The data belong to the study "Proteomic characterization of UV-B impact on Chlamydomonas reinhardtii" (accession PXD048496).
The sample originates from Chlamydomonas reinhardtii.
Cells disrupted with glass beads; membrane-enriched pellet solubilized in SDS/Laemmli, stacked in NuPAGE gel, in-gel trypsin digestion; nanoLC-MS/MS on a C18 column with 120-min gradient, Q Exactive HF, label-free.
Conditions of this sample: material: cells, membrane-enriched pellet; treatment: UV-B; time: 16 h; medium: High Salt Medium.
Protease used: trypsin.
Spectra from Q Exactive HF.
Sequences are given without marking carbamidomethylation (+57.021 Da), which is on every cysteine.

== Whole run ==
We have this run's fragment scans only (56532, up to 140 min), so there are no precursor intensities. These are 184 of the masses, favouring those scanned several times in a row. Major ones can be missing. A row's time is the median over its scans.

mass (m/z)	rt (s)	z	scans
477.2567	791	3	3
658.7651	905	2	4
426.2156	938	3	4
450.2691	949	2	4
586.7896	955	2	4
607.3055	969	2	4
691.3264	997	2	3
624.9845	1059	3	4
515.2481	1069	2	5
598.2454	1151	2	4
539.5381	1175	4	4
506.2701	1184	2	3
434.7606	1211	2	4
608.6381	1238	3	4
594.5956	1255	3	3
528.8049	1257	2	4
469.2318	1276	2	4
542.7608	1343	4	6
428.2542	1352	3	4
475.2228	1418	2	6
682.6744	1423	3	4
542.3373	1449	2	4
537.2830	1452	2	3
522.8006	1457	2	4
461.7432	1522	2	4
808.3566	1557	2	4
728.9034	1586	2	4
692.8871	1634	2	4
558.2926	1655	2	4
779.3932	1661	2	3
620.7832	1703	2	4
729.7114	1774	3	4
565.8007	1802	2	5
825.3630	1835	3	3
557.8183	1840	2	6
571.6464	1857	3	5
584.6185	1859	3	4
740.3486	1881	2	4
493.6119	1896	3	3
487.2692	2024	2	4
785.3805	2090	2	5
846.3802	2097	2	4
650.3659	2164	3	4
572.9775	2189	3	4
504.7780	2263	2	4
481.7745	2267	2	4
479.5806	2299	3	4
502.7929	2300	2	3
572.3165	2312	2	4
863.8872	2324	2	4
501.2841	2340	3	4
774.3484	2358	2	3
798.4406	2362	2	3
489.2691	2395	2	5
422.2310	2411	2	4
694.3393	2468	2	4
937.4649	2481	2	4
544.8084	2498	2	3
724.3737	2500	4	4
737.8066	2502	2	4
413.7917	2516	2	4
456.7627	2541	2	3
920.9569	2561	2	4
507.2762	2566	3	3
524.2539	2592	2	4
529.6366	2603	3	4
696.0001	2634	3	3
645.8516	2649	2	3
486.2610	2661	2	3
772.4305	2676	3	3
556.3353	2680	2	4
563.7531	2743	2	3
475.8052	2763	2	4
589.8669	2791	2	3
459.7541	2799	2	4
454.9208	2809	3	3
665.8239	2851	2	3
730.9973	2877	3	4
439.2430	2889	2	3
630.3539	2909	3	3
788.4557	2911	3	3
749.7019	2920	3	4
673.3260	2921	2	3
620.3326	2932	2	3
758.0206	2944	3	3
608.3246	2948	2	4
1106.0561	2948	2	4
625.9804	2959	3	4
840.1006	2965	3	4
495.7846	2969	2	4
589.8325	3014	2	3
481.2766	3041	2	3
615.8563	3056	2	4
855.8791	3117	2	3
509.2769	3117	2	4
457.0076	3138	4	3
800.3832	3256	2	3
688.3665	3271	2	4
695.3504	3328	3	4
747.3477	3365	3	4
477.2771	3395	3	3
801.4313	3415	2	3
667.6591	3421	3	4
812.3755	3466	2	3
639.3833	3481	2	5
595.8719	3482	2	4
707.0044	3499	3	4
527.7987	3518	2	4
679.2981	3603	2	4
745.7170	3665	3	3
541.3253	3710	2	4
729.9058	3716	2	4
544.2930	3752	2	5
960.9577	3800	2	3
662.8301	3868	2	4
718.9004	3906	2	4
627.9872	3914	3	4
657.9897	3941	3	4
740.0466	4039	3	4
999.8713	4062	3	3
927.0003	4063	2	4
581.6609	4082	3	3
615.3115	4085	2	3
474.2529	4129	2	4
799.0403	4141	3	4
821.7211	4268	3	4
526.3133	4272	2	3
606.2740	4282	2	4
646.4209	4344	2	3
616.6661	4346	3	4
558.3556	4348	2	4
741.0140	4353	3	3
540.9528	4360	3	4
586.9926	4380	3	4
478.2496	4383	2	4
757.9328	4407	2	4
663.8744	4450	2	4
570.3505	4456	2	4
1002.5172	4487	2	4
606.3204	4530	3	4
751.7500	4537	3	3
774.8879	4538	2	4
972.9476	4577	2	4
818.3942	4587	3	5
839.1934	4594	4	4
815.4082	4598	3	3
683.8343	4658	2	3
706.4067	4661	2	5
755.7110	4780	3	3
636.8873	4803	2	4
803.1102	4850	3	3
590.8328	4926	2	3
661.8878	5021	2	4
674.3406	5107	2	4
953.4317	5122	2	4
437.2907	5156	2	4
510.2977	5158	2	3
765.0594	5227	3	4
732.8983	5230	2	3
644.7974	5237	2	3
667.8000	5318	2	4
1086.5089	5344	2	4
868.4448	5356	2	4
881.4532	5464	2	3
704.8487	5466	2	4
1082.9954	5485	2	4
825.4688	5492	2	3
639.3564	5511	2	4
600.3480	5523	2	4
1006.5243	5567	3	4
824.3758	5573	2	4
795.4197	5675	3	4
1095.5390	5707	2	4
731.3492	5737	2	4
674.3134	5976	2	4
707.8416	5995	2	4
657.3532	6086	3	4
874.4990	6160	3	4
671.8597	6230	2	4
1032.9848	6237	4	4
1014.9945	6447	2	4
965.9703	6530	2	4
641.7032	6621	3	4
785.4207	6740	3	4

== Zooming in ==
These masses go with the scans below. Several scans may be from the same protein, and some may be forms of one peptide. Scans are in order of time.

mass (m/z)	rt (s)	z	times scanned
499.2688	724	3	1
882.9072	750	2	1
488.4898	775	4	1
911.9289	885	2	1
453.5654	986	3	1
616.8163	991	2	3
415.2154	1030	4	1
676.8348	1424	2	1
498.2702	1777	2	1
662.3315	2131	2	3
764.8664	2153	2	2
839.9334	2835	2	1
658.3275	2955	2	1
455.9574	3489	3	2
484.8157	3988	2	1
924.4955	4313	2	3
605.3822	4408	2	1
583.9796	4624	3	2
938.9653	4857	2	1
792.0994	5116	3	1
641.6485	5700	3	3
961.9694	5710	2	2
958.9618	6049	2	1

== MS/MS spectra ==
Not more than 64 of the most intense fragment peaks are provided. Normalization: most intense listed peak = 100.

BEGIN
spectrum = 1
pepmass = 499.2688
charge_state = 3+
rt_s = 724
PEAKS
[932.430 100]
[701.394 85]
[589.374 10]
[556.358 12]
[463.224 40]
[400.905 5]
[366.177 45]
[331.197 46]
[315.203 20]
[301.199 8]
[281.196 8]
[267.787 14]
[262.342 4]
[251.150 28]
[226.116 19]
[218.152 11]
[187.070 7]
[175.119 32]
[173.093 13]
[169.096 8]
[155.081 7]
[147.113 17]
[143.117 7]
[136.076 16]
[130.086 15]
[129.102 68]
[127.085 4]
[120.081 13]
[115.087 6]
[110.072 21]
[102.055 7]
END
Peak assignments: y1 +K = 147.113, y3 +PS = 331.197, b2 +LH = 251.150, b3 +D = 366.177, b4 +P = 463.224, y1-H2O = 129.102, y1-NH3 = 130.086, imm(H) = 110.072
Possible sequences:
1) LHDPM[Oxidation]TVNLKPSK (80%)
2) something else (20%)
Protein: Uncharacterized protein (CHLRE_06g262850v5, A8HX77), if the peptide is right

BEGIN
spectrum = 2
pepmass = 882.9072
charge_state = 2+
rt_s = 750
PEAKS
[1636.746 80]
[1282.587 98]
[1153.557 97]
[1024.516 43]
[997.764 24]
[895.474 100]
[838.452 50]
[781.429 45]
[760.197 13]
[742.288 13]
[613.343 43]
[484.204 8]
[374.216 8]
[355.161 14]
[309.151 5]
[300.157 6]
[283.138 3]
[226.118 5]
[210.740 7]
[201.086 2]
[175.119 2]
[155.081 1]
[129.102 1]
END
Peak assignments: y1 +R = 175.119, y4 +AAG = 374.216, y7 +PAA = 613.343, y9 +PA = 781.429, y10 +G = 838.452, y11 +G = 895.474, y12 +E = 1024.516, y13 +E = 1153.557, y14 +E = 1282.587, y18 = 1636.746, b3 +GAP = 226.118, b4 +G = 283.138, internal-PG = 155.081, internal-AE = 201.086, internal-PGAE = 355.161, internal-PGAEE = 484.204
Possible sequences:
1) GAPGAEEEEGGPAPAAAAGR (99%)
Protein: Disease resistance R13L4/SHOC-2-like LRR domain-containing protein (CHLRE_04g231614v5, A0A2K3DUZ3)

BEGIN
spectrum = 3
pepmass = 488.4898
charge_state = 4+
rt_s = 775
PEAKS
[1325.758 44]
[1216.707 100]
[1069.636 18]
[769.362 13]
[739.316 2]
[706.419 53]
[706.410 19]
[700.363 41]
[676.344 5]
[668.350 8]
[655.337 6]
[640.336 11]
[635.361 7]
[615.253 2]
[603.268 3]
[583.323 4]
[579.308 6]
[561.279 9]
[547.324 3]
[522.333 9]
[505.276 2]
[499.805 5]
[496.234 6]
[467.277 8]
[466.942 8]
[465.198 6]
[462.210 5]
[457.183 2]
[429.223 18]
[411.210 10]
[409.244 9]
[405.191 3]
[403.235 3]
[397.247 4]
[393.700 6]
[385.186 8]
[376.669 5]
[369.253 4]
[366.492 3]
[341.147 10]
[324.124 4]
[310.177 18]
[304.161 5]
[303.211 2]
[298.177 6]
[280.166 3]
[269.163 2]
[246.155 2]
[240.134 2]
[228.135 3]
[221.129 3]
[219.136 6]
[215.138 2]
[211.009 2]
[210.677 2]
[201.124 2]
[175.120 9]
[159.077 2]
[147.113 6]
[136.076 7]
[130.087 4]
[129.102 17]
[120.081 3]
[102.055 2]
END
Peak assignments: y1 +K = 147.113, y2 +Y = 310.177, y3 +V = 409.244, y4 +L = 522.333, y6 +PS = 706.410, b3 +KYH = 429.223, b6 +PQD = 769.362, b6++ = 385.186, b7++ +C = 465.198, y1-H2O = 129.102, y1-NH3 = 130.087, b3-H2O = 411.210, b6-NH3++ = 376.669, internal-PSL-H2O = 280.166, internal-PSL = 298.177, internal-PQD = 341.147, imm(Y) = 136.076
Possible sequences:
1) KYHPQDCTTNPSLVYK (99%)
Protein: Transaldolase (CHLRE_01g032650v5, A8HQP0)

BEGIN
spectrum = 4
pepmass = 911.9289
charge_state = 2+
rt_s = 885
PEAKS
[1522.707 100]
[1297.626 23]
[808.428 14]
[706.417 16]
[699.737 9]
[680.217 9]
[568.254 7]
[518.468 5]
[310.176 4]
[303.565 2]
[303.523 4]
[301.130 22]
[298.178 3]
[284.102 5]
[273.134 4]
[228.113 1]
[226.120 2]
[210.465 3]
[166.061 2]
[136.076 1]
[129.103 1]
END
Against scan 3, the neutral mass is about 128.09 Da lighter. Shared peaks include that scan's y2 and y6. Moved by the same mass: scan 3's b3 to 301.130 (b2 here).
Peak assignments: y2 +YK = 310.176, y6 = 706.417, y11 = 1297.626, y13 +PQ = 1522.707, b2 +YH = 301.130, y1-H2O = 129.103, a2 = 273.134, internal-PQ = 226.120, internal-PSL = 298.178, imm(Y) = 136.076
Possible sequences:
1) YHPQDCTTNPSLVYK (90%)
Protein: Transaldolase (CHLRE_01g032650v5, A8HQP0)

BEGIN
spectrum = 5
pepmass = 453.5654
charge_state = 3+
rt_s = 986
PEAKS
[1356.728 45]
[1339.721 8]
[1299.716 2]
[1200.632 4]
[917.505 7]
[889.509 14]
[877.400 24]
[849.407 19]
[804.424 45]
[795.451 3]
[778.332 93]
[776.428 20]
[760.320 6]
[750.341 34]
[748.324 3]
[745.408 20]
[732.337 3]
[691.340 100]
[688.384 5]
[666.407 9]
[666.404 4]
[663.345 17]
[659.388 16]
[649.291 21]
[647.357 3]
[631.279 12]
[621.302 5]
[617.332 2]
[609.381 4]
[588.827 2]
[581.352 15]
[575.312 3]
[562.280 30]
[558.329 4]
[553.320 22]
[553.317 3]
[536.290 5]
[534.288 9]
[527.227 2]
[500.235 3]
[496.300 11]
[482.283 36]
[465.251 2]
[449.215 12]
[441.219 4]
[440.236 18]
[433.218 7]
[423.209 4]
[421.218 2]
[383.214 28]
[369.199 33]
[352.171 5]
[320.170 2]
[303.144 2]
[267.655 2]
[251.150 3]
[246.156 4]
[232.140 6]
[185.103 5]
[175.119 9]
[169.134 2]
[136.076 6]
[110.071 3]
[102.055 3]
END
Peak assignments: y1 +R = 175.119, y2 +G = 232.140, y3 +H = 369.199, y4 +I = 482.283, y5 +V = 581.352, b1 +[Formyl]-R = 185.103, b3 +FT = 433.218, b5 +ES = 649.291, b6 +E = 778.332, b7 +V = 877.400, y3-NH3 = 352.171, y4-NH3 = 465.251, b5-H2O = 631.279, b6-H2O = 760.320, a5 = 621.302, a6 = 750.341, a7 = 849.407, imm(E) = 102.055, imm(H) = 110.071
Possible sequences:
1) [Formyl]-RFTESEVIHGR (75%)
2) RFT[Formyl]ESEVIHGR (5%)
3) something else (20%)
These differ only in where the modification sits.
Protein: Chlorophyll a-b binding protein, chloroplastic (Lhca1, Q05093), if the peptide is right

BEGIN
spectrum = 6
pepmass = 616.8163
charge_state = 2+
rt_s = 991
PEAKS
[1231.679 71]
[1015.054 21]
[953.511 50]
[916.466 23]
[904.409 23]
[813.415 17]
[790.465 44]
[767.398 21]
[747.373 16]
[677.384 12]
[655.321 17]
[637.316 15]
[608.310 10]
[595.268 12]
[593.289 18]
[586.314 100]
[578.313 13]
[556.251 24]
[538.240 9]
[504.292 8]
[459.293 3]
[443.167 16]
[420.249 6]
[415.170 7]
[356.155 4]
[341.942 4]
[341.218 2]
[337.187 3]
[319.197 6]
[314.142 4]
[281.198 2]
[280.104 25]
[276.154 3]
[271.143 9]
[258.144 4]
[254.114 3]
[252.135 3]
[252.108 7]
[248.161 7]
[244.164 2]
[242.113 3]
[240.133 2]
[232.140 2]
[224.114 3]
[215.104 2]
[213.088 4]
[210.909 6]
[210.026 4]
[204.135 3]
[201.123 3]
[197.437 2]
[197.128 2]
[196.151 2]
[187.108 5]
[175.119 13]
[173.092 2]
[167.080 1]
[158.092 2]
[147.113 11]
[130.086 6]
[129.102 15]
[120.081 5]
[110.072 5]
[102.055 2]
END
Peak assignments: y1 +K = 147.113, y2 +T = 248.161, y3 +A = 319.197, y4 +T = 420.249, y6 +SA = 578.313, y7 +V = 677.384, y8 +L = 790.465, b2 +[Formyl]-NH = 280.104, b3 +Y = 443.167, b4 +L = 556.251, b5 +V = 655.321, y1-H2O = 129.102, y1-NH3 = 130.086, b4-H2O = 538.240, a2 = 252.108, a3 = 415.170, internal-VSA-H2O = 240.133, internal-VSA = 258.144, imm(H) = 110.072
Possible sequences:
1) [Formyl]-NHYLVSATATK (90%)
Protein: PsbP C-terminal domain-containing protein (CHLRE_03g198950v5, A8IXU9)

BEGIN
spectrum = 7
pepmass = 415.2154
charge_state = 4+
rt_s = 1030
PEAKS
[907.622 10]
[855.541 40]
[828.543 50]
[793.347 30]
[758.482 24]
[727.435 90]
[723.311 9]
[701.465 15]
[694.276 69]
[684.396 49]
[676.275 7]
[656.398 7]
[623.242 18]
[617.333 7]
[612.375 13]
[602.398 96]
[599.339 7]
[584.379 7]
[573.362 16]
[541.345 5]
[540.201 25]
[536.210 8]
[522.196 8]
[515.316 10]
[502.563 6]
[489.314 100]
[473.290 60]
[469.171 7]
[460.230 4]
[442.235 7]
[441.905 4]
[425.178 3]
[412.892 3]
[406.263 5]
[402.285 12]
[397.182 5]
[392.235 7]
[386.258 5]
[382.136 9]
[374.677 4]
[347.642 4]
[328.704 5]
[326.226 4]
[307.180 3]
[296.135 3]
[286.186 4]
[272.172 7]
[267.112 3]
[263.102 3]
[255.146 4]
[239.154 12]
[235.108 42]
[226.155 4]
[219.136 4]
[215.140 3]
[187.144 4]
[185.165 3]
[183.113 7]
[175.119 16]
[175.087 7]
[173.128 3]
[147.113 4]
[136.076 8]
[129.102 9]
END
Peak assignments: y1 +R = 175.119, y3 +VK = 402.285, y4 +S = 489.314, y5 +L = 602.398, y6 +V = 701.465, y7 +G = 758.482, y8 +P = 855.541, y11+++ +HED = 412.892, y12+++ +S = 441.905, b2 +DF = 263.102, y2-NH3 = 286.186, a2 = 235.108, internal-ASH = 296.135, internal-HED = 382.136, internal-ASHE = 425.178
Possible sequences:
1) DFASHEDPGVLSVKR at M+1 (99%)
Protein: Transaldolase (CHLRE_01g032650v5, A8HQP0)

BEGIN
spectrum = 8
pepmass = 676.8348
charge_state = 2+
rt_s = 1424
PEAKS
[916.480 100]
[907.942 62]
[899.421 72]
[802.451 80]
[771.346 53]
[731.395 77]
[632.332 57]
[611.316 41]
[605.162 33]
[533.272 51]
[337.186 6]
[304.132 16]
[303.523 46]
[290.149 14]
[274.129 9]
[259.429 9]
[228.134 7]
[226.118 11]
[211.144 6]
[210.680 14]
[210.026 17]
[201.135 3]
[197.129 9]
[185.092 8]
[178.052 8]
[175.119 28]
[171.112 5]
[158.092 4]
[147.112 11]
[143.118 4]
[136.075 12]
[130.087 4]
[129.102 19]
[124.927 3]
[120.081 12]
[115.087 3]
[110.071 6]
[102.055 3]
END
Peak assignments: y1 +R = 175.119, y5 = 533.272, y6 +V = 632.332, y7 +V = 731.395, y8 +A = 802.451, y9 +N = 916.480, b3 +AAF = 290.149, y1-NH3 = 158.092, a2 = 115.087, internal-AV-CO = 143.118, internal-AV = 171.112, imm(F) = 120.081
Possible sequences:
1) AAFM[Oxidation]NAVVAATDR (99%)
Protein: Pyrroline-5-carboxylate reductase (CHLRE_03g154550v5, A8J7M2)

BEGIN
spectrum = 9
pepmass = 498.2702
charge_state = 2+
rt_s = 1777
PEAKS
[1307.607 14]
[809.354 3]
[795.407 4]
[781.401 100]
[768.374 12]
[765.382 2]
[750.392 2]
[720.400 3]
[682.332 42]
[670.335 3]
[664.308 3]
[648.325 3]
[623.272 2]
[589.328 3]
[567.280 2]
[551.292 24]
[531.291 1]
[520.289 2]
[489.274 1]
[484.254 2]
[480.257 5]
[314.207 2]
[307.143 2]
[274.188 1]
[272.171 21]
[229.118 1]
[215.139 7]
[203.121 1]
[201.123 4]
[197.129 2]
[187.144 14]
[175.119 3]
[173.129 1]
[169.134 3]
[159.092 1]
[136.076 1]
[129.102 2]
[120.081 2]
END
Peak assignments: y1 +R = 175.119, y4 +ASF = 480.257, y5 +A = 551.292, y6 +M = 682.332, y7 +V = 781.401, b2 +TI = 215.139, b3 +V = 314.207, b2-H2O = 197.129, a2 = 187.144, imm(F) = 120.081
Possible sequences:
1) TIVMAASFR (99%)
Protein: Transaldolase (CHLRE_01g032650v5, A8HQP0)

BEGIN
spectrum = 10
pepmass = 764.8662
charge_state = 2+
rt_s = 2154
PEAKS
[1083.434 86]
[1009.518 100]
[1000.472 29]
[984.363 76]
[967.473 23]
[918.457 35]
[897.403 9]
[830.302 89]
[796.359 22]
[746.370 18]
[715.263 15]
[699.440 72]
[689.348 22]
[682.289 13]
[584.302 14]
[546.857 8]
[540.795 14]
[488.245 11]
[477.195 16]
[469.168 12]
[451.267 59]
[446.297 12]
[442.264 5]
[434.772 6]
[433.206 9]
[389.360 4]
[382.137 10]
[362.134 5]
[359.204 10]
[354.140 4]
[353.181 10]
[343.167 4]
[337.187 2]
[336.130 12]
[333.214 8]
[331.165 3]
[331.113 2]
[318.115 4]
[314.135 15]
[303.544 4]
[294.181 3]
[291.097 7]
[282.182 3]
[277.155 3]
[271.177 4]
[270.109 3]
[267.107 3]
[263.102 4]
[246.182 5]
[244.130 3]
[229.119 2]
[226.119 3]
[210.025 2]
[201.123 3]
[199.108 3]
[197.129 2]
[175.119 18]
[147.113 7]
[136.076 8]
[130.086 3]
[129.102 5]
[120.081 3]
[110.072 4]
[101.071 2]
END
Peak assignments: y1 +K = 147.113, y2 +V = 246.182, y3 +S = 333.214, y4 +L = 446.297, y7 +PGV = 699.440, y10++ +HED = 540.795, y11++ +S = 584.302, b2 +[Formyl]-DF = 291.097, b3 +A = 362.134, b6 +SHE = 715.263, b7 +D = 830.302, b9 +PG = 984.363, b10 +V = 1083.434, y1-H2O = 129.102, y1-NH3 = 130.086, a2 = 263.102, internal-LS = 201.123, internal-HE = 267.107, internal-DPG = 270.109, internal-SHE-H2O = 336.130, internal-SHE = 354.140, internal-HED = 382.137, internal-SHED = 469.168, imm(H) = 110.072, imm(F) = 120.081
Possible sequences:
1) [Formyl]-DFASHEDPGVLSVK (90%)
Protein: Transaldolase (CHLRE_01g032650v5, A8HQP0)

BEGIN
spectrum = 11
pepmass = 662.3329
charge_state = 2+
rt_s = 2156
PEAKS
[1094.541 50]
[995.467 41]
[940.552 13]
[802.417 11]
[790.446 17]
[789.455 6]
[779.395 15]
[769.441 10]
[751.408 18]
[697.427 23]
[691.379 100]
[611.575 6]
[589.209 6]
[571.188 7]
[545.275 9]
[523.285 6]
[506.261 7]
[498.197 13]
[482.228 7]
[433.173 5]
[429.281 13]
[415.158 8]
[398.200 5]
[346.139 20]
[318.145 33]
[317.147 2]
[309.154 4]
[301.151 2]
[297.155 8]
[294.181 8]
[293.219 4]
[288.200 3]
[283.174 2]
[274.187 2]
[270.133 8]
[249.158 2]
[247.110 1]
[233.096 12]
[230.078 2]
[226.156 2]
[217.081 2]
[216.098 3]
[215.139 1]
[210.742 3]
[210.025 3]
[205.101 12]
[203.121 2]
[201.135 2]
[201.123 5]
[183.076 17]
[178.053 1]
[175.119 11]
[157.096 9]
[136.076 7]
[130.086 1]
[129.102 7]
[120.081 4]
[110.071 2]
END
Peak assignments: y2 +FK = 294.181, y4 +QT = 523.285, y6 +PA = 691.379, y7 +V = 790.446, b2 +[Formyl]-GP = 183.076, b3 +Y = 346.139, b4 +S = 433.173, y1-H2O = 129.102, y1-NH3 = 130.086, y4-NH3 = 506.261, b4-H2O = 415.158, a3 = 318.145, internal-PAQ = 297.155, internal-AQT = 301.151, internal-PAQT = 398.200, internal-PAQTF = 545.275, imm(F) = 120.081, imm(Y) = 136.076
Possible sequences:
1) [Formyl]-GPYSTVPAQTFK (90%)
Protein: Transaldolase (CHLRE_01g032650v5, A8HQP0)

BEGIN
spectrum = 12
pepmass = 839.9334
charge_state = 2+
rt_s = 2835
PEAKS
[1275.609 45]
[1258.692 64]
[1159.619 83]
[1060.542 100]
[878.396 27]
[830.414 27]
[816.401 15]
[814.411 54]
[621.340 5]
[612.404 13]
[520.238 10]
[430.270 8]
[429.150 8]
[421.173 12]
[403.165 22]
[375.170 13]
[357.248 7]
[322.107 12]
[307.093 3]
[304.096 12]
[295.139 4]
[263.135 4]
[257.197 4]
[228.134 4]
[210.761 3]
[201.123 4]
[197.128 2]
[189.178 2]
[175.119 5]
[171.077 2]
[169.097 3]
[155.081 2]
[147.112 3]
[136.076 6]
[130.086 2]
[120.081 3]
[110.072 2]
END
Peak assignments: y1 +K = 147.112, y10 = 1060.542, y11 +V = 1159.619, y12 +V = 1258.692, b3 +SM[Oxidation]S = 322.107, b4 +V = 421.173, b5 +V = 520.238, y1-NH3 = 130.086, y12-NH3++ = 621.340, b2-CH4SO = 171.077, b3-H2O = 304.096, b4-H2O = 403.165
Possible sequences:
1) SM[Oxidation]SVVVADTGELDLVK (90%)
Protein: Transaldolase (CHLRE_01g032650v5, A8HQP0)

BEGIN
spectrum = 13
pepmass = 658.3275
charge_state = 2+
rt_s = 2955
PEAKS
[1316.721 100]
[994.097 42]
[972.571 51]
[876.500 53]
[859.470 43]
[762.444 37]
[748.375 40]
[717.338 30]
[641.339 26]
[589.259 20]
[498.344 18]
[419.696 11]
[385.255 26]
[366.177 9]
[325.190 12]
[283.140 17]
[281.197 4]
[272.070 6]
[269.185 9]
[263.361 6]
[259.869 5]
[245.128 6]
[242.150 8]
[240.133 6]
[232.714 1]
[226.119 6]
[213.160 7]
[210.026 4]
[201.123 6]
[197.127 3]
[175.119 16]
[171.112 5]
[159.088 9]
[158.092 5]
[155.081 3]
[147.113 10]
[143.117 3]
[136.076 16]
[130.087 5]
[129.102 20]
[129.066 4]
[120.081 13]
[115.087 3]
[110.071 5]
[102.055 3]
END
Peak assignments: y1 +R = 175.119, y3 +PL = 385.255, y4 +L = 498.344, y6 +TY = 762.444, y7 +N = 876.500, b2 +[Gln->pyro-Glu]-QC = 272.070, y1-NH3 = 158.092, y7-NH3 = 859.470, internal-PAN = 283.140, imm(Y) = 136.076
Possible sequences:
1) [Gln->pyro-Glu]-QCPANTYLPLR (99%)
Protein: Tyrosine-protein kinase ephrin type A/B receptor-like domain-containing protein (CHLRE_16g650600v5, A8J9H7)

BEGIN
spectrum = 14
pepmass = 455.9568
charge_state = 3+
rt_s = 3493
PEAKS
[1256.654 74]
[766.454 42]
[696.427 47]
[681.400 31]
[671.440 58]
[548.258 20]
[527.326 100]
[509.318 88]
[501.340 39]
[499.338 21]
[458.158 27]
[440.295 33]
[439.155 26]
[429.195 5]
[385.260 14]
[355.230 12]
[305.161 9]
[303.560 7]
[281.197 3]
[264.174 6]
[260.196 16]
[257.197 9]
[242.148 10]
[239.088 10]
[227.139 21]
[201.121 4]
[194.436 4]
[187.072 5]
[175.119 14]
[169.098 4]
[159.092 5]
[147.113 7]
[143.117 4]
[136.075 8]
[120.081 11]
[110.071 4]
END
Peak assignments: y1 +K = 147.113, y2 +L = 260.196, y5 +AGL = 501.340, y7 +AV = 671.440, b4 = 440.295, b5 +S = 527.326, b5++ = 264.174, b8 +PAA = 766.454, b2-NH3++ = 120.081, b5-H2O = 509.318, internal-PA = 169.098, internal-LS = 201.121, internal-AAV = 242.148, internal-AGLL = 355.230
Possible sequences:
1) RVALSPAAVAGLLK (99%)
Protein: NAD(P) transhydrogenase, mitochondrial (CHLRE_01g054500v5, A8JCP5)

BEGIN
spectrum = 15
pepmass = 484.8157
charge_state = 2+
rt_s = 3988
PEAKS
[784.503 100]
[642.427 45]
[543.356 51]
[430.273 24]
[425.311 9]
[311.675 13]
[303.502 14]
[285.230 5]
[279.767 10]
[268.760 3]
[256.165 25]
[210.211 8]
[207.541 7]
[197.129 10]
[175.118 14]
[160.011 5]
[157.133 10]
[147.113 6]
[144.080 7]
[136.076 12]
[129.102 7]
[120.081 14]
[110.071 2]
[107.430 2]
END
Peak assignments: y1 +R = 175.118, y4 +AAL = 430.273, y5 +L = 543.356, y6 +V = 642.427, y8 +AA = 784.503, b3 +ALA = 256.165, a2 = 157.133
Possible sequences:
1) ALAAVLAALR (99%)
Protein: Uncharacterized protein (CHLRE_15g634600v5, A0A2K3CWC1)

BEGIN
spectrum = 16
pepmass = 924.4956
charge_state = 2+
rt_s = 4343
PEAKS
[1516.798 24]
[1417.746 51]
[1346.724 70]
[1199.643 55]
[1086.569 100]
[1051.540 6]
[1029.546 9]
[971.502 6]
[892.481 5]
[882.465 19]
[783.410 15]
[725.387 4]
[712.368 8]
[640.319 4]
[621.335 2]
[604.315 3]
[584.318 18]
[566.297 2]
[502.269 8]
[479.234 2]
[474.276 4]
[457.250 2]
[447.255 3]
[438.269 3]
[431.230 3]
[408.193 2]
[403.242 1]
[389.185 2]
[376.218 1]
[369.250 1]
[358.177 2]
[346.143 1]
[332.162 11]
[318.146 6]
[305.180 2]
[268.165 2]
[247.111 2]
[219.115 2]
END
Peak assignments: y3 +TGK = 305.180, y4 +A = 376.218, y5 +A = 447.255, y6 +H = 584.318, y7 +Q = 712.368, y8 +A = 783.410, y9 +V = 882.465, y10 +F = 1029.546, y11 +G = 1086.569, y12 +L = 1199.643, y13 +F = 1346.724, y14 +A = 1417.746, y15 +V = 1516.798, b3 +LAM[Oxidation] = 332.162, b4 +V = 431.230, b5 +A = 502.269, y6-H2O = 566.297, b3-CH4SO = 268.165, b5-CH4SO = 438.269, a5 = 474.276, internal-M[Oxidation]V-CO = 219.115, internal-M[Oxidation]V = 247.111, internal-AM[Oxidation]V = 318.146, internal-AM[Oxidation]VA = 389.185
Possible sequences:
1) LAM[Oxidation]VAFLGFVAQHAATGK (99%)
Protein: Chlorophyll a-b binding protein, chloroplastic (Lhca1, Q05093)

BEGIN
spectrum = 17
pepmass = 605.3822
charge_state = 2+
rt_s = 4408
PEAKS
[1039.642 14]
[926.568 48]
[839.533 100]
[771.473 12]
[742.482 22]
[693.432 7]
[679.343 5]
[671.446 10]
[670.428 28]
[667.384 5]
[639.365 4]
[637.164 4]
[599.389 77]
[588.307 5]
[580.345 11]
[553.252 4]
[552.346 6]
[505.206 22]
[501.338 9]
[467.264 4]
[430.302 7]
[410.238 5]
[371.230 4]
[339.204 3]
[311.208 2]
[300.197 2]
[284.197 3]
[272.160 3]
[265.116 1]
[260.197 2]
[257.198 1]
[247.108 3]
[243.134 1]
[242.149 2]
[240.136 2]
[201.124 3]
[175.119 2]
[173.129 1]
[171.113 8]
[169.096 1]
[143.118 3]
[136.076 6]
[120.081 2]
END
Relative to scan 14, this peptide measures about 156.10 Da lighter. Recurring here: that scan's y2, y5 and y7. Moved by the same mass: scan 14's b4 to 284.197 (b3 here), b5 to 371.230 (b4 here).
Peak assignments: y2 +LK = 260.197, y4 +GL = 430.302, y5 +A = 501.338, y7 +AV = 671.446, y8 +A = 742.482, y9 +P = 839.533, y10 +S = 926.568, y11 +L = 1039.642, b2 +VA = 171.113, b3 +L = 284.197, b4 +S = 371.230, a2 = 143.118, internal-PA = 169.096, internal-LS-CO = 173.129, internal-LS = 201.124, internal-PAA = 240.136, internal-AAV = 242.149, internal-ALS = 272.160, internal-PAAV = 339.204, internal-PAAVA = 410.238, internal-PAAVAG = 467.264
Possible sequences:
1) VALSPAAVAGLLK (99%)
Protein: NAD(P) transhydrogenase, mitochondrial (CHLRE_01g054500v5, A8JCP5)

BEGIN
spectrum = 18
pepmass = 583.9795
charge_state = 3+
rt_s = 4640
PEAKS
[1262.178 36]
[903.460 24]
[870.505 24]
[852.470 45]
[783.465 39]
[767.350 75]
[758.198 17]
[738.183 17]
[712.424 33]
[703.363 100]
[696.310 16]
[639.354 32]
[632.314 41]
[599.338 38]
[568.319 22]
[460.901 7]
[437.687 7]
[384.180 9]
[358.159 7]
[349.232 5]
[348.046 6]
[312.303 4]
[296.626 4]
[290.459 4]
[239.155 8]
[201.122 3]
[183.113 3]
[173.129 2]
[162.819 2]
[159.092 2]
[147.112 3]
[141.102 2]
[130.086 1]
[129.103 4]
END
Peak assignments: y5 = 696.310, y6 +A = 767.350, y6++ = 384.180, b5 = 599.338, b6 +L = 712.424, b7 +A = 783.465, b8 +S = 870.505, y5-CH4SO = 632.314, b8-H2O = 852.470, internal-SI-CO = 173.129, internal-SI-H2O = 183.113, internal-SI = 201.122, internal-LED = 358.159
Possible sequences:
1) KLEDLLASIAM[Oxidation]M[Oxidation]QVR (90%)
Protein: Transaldolase (CHLRE_01g032650v5, A8HQP0)

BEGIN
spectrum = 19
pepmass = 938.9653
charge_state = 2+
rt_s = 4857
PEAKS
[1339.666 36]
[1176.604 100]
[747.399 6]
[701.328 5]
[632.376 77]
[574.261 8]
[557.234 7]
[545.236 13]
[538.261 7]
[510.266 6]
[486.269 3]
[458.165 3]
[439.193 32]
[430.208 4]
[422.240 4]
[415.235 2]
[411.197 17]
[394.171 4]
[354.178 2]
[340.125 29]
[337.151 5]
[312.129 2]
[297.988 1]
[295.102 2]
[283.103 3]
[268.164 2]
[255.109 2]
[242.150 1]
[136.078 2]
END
Peak assignments: y4 = 422.240, y6 +PL = 632.376, y7 +D = 747.399, y12 = 1176.604, y13 +Y = 1339.666, b4 = 283.103, b5 +G = 340.125, b6 +V = 439.193, b7 +V = 538.261, b8 +Y = 701.328, a4 = 255.109, a5 = 312.129, a6 = 411.197, a7 = 510.266, internal-PLG = 268.164, internal-PLGF = 415.235, internal-PGGAF = 430.208, internal-PLGFA = 486.269, internal-PGGAFD = 545.236, imm(Y) = 136.078
Possible sequences:
1) GD[Dehydrated]AGGVVYPGGAFDPLGFAK (35%)
2) something else (65%)
Protein: Chlorophyll a-b binding protein, chloroplastic (Lhca1, Q05093), if the peptide is right

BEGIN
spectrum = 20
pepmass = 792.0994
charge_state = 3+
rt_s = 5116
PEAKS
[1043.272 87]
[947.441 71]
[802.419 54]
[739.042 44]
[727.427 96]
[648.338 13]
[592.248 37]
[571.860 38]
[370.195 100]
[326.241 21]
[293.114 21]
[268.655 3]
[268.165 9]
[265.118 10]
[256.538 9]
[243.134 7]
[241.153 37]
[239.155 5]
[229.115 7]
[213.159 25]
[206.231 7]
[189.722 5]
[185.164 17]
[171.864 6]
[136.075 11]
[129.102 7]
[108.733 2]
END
Peak assignments: y7 = 727.427, b2 +VI = 213.159, b3 +I = 326.241, y1-H2O = 129.102, a2 = 185.164, internal-PVA = 268.165, imm(Y) = 136.075
Possible sequences:
1) VIIVPGYGMAVANAQYPVAELAK (60%)
2) something else (40%)
Protein: NAD(P) transhydrogenase, mitochondrial (CHLRE_01g054500v5, A8JCP5), if the peptide is right

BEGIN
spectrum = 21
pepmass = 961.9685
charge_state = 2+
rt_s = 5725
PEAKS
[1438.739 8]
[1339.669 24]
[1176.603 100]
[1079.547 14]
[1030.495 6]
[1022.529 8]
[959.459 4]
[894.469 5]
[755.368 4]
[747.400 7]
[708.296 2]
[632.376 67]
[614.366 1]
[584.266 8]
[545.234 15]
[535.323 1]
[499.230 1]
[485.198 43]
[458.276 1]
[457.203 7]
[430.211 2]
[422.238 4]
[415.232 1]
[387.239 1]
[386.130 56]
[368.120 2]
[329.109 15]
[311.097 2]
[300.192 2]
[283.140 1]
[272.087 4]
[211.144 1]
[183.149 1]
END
Peak assignments: y4 = 422.238, y5 +L = 535.323, y6 +P = 632.376, y7 +D = 747.400, y8 +F = 894.469, y10 +GA = 1022.529, y11 +G = 1079.547, y12 +P = 1176.603, y13 +Y = 1339.669, y14 +V = 1438.739, b3 +[Formyl]-GDA = 272.087, b4 +G = 329.109, b5 +G = 386.130, b6 +V = 485.198, b7 +V = 584.266, b4-H2O = 311.097, b5-H2O = 368.120, a6 = 457.203, internal-PL-CO = 183.149, internal-PL = 211.144, internal-PGGA = 283.140, internal-PLGF = 415.232, internal-PGGAF = 430.211, internal-PGGAFD = 545.234
Possible sequences:
1) [Formyl]-GDAGGVVYPGGAFDPLGFAK (90%)
Protein: Chlorophyll a-b binding protein, chloroplastic (Lhca1, Q05093)

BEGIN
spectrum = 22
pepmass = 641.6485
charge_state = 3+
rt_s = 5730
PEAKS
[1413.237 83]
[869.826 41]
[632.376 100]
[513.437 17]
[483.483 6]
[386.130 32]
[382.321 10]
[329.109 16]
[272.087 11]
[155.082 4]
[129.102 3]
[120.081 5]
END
Peak assignments: y6 = 632.376, b3 +[Formyl]-GDA = 272.087, b4 +G = 329.109, b5 +G = 386.130, y1-H2O = 129.102, internal-PG = 155.082, imm(F) = 120.081
Possible sequences:
1) [Formyl]-GDAGGVVYPGGAFDPLGFAK (40%)
2) something else (60%)
Protein: Chlorophyll a-b binding protein, chloroplastic (Lhca1, Q05093), if the peptide is right

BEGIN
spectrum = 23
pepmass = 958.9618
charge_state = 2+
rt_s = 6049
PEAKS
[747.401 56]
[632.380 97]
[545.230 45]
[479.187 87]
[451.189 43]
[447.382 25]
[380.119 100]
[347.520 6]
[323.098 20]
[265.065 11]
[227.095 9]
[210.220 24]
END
Peak assignments: y6 = 632.380, y7 +D = 747.401, b4 = 323.098, b5 +G = 380.119, b6 +V = 479.187, a6 = 451.189
Possible sequences:
1) GDAGGVVYPGGAFDPLGFAK with a sodium ion in place of a proton (+21.982 Da) (unlocalised) (40%)
2) something else (60%)
Protein: Chlorophyll a-b binding protein, chloroplastic (Lhca1, Q05093), if the peptide is right

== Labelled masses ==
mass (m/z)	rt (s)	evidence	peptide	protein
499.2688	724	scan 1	LHDPM[Oxidation]TVNLKPSK (uncertain)	Uncharacterized protein (A8HX77), if the peptide is right
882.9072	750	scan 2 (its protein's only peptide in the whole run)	GAPGAEEEEGGPAPAAAAGR	Disease resistance R13L4/SHOC-2-like LRR domain-containing protein (A0A2K3DUZ3) (rests on one peptide)
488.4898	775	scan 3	KYHPQDCTTNPSLVYK	Transaldolase (A8HQP0)
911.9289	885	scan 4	YHPQDCTTNPSLVYK	Transaldolase (A8HQP0)
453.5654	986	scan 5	[Formyl]-RFTESEVIHGR (uncertain)	Lhca1, if the peptide is right
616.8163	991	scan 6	[Formyl]-NHYLVSATATK	PsbP C-terminal domain-containing protein (A8IXU9)
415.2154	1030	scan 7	DFASHEDPGVLSVKR at M+1	Transaldolase (A8HQP0)
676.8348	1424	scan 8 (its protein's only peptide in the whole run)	AAFM[Oxidation]NAVVAATDR	Pyrroline-5-carboxylate reductase (A8J7M2) (rests on one peptide)
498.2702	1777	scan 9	TIVMAASFR	Transaldolase (A8HQP0)
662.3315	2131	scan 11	[Formyl]-GPYSTVPAQTFK	Transaldolase (A8HQP0)
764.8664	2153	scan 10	[Formyl]-DFASHEDPGVLSVK	Transaldolase (A8HQP0)
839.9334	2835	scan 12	SM[Oxidation]SVVVADTGELDLVK	Transaldolase (A8HQP0)
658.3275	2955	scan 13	[Gln->pyro-Glu]-QCPANTYLPLR	Tyrosine-protein kinase ephrin type A/B receptor-like domain-containing protein (A8J9H7)
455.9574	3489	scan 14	RVALSPAAVAGLLK	NAD(P) transhydrogenase, mitochondrial (A8JCP5)
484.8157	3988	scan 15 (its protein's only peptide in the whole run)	ALAAVLAALR	Uncharacterized protein (A0A2K3CWC1) (rests on one peptide)
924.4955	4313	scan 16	LAM[Oxidation]VAFLGFVAQHAATGK	Lhca1
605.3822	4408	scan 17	VALSPAAVAGLLK	NAD(P) transhydrogenase, mitochondrial (A8JCP5)
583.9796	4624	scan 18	KLEDLLASIAM[Oxidation]M[Oxidation]QVR	Transaldolase (A8HQP0)
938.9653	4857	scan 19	GD[Dehydrated]AGGVVYPGGAFDPLGFAK (only a guess)	Lhca1, if the peptide is right
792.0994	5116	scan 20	VIIVPGYGMAVANAQYPVAELAK (uncertain)	NAD(P) transhydrogenase, mitochondrial (A8JCP5), if the peptide is right
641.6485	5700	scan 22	[Formyl]-GDAGGVVYPGGAFDPLGFAK (only a guess)	Lhca1, if the peptide is right
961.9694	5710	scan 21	[Formyl]-GDAGGVVYPGGAFDPLGFAK	Lhca1
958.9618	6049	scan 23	GDAGGVVYPGGAFDPLGFAK, carrying a sodium ion in place of a proton (+21.982 Da) at an undetermined site (only a guess)	Lhca1, if the peptide is right

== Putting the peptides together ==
- Scans 3, 4, 7, 9, 10, 11, 12 and 18: 8 peptides of Transaldolase (CHLRE_01g032650v5, A8HQP0). These scans cover residues 43-54, 62-93, 249-263, 275-283 and 365-379 of its 382 residues.
- Scans 14 and 17: 2 peptides of NAD(P) transhydrogenase, mitochondrial (CHLRE_01g054500v5, A8JCP5). These scans cover residues 83-96 of its 1094 residues. Scan 20 may belong here too.
- Scans 16 and 21: 2 peptides of Chlorophyll a-b binding protein, chloroplastic (Lhca1, Q05093). These scans cover residues 146-165 and 183-200 of its 228 residues. Scans 5, 19, 22 and 23 may belong here too.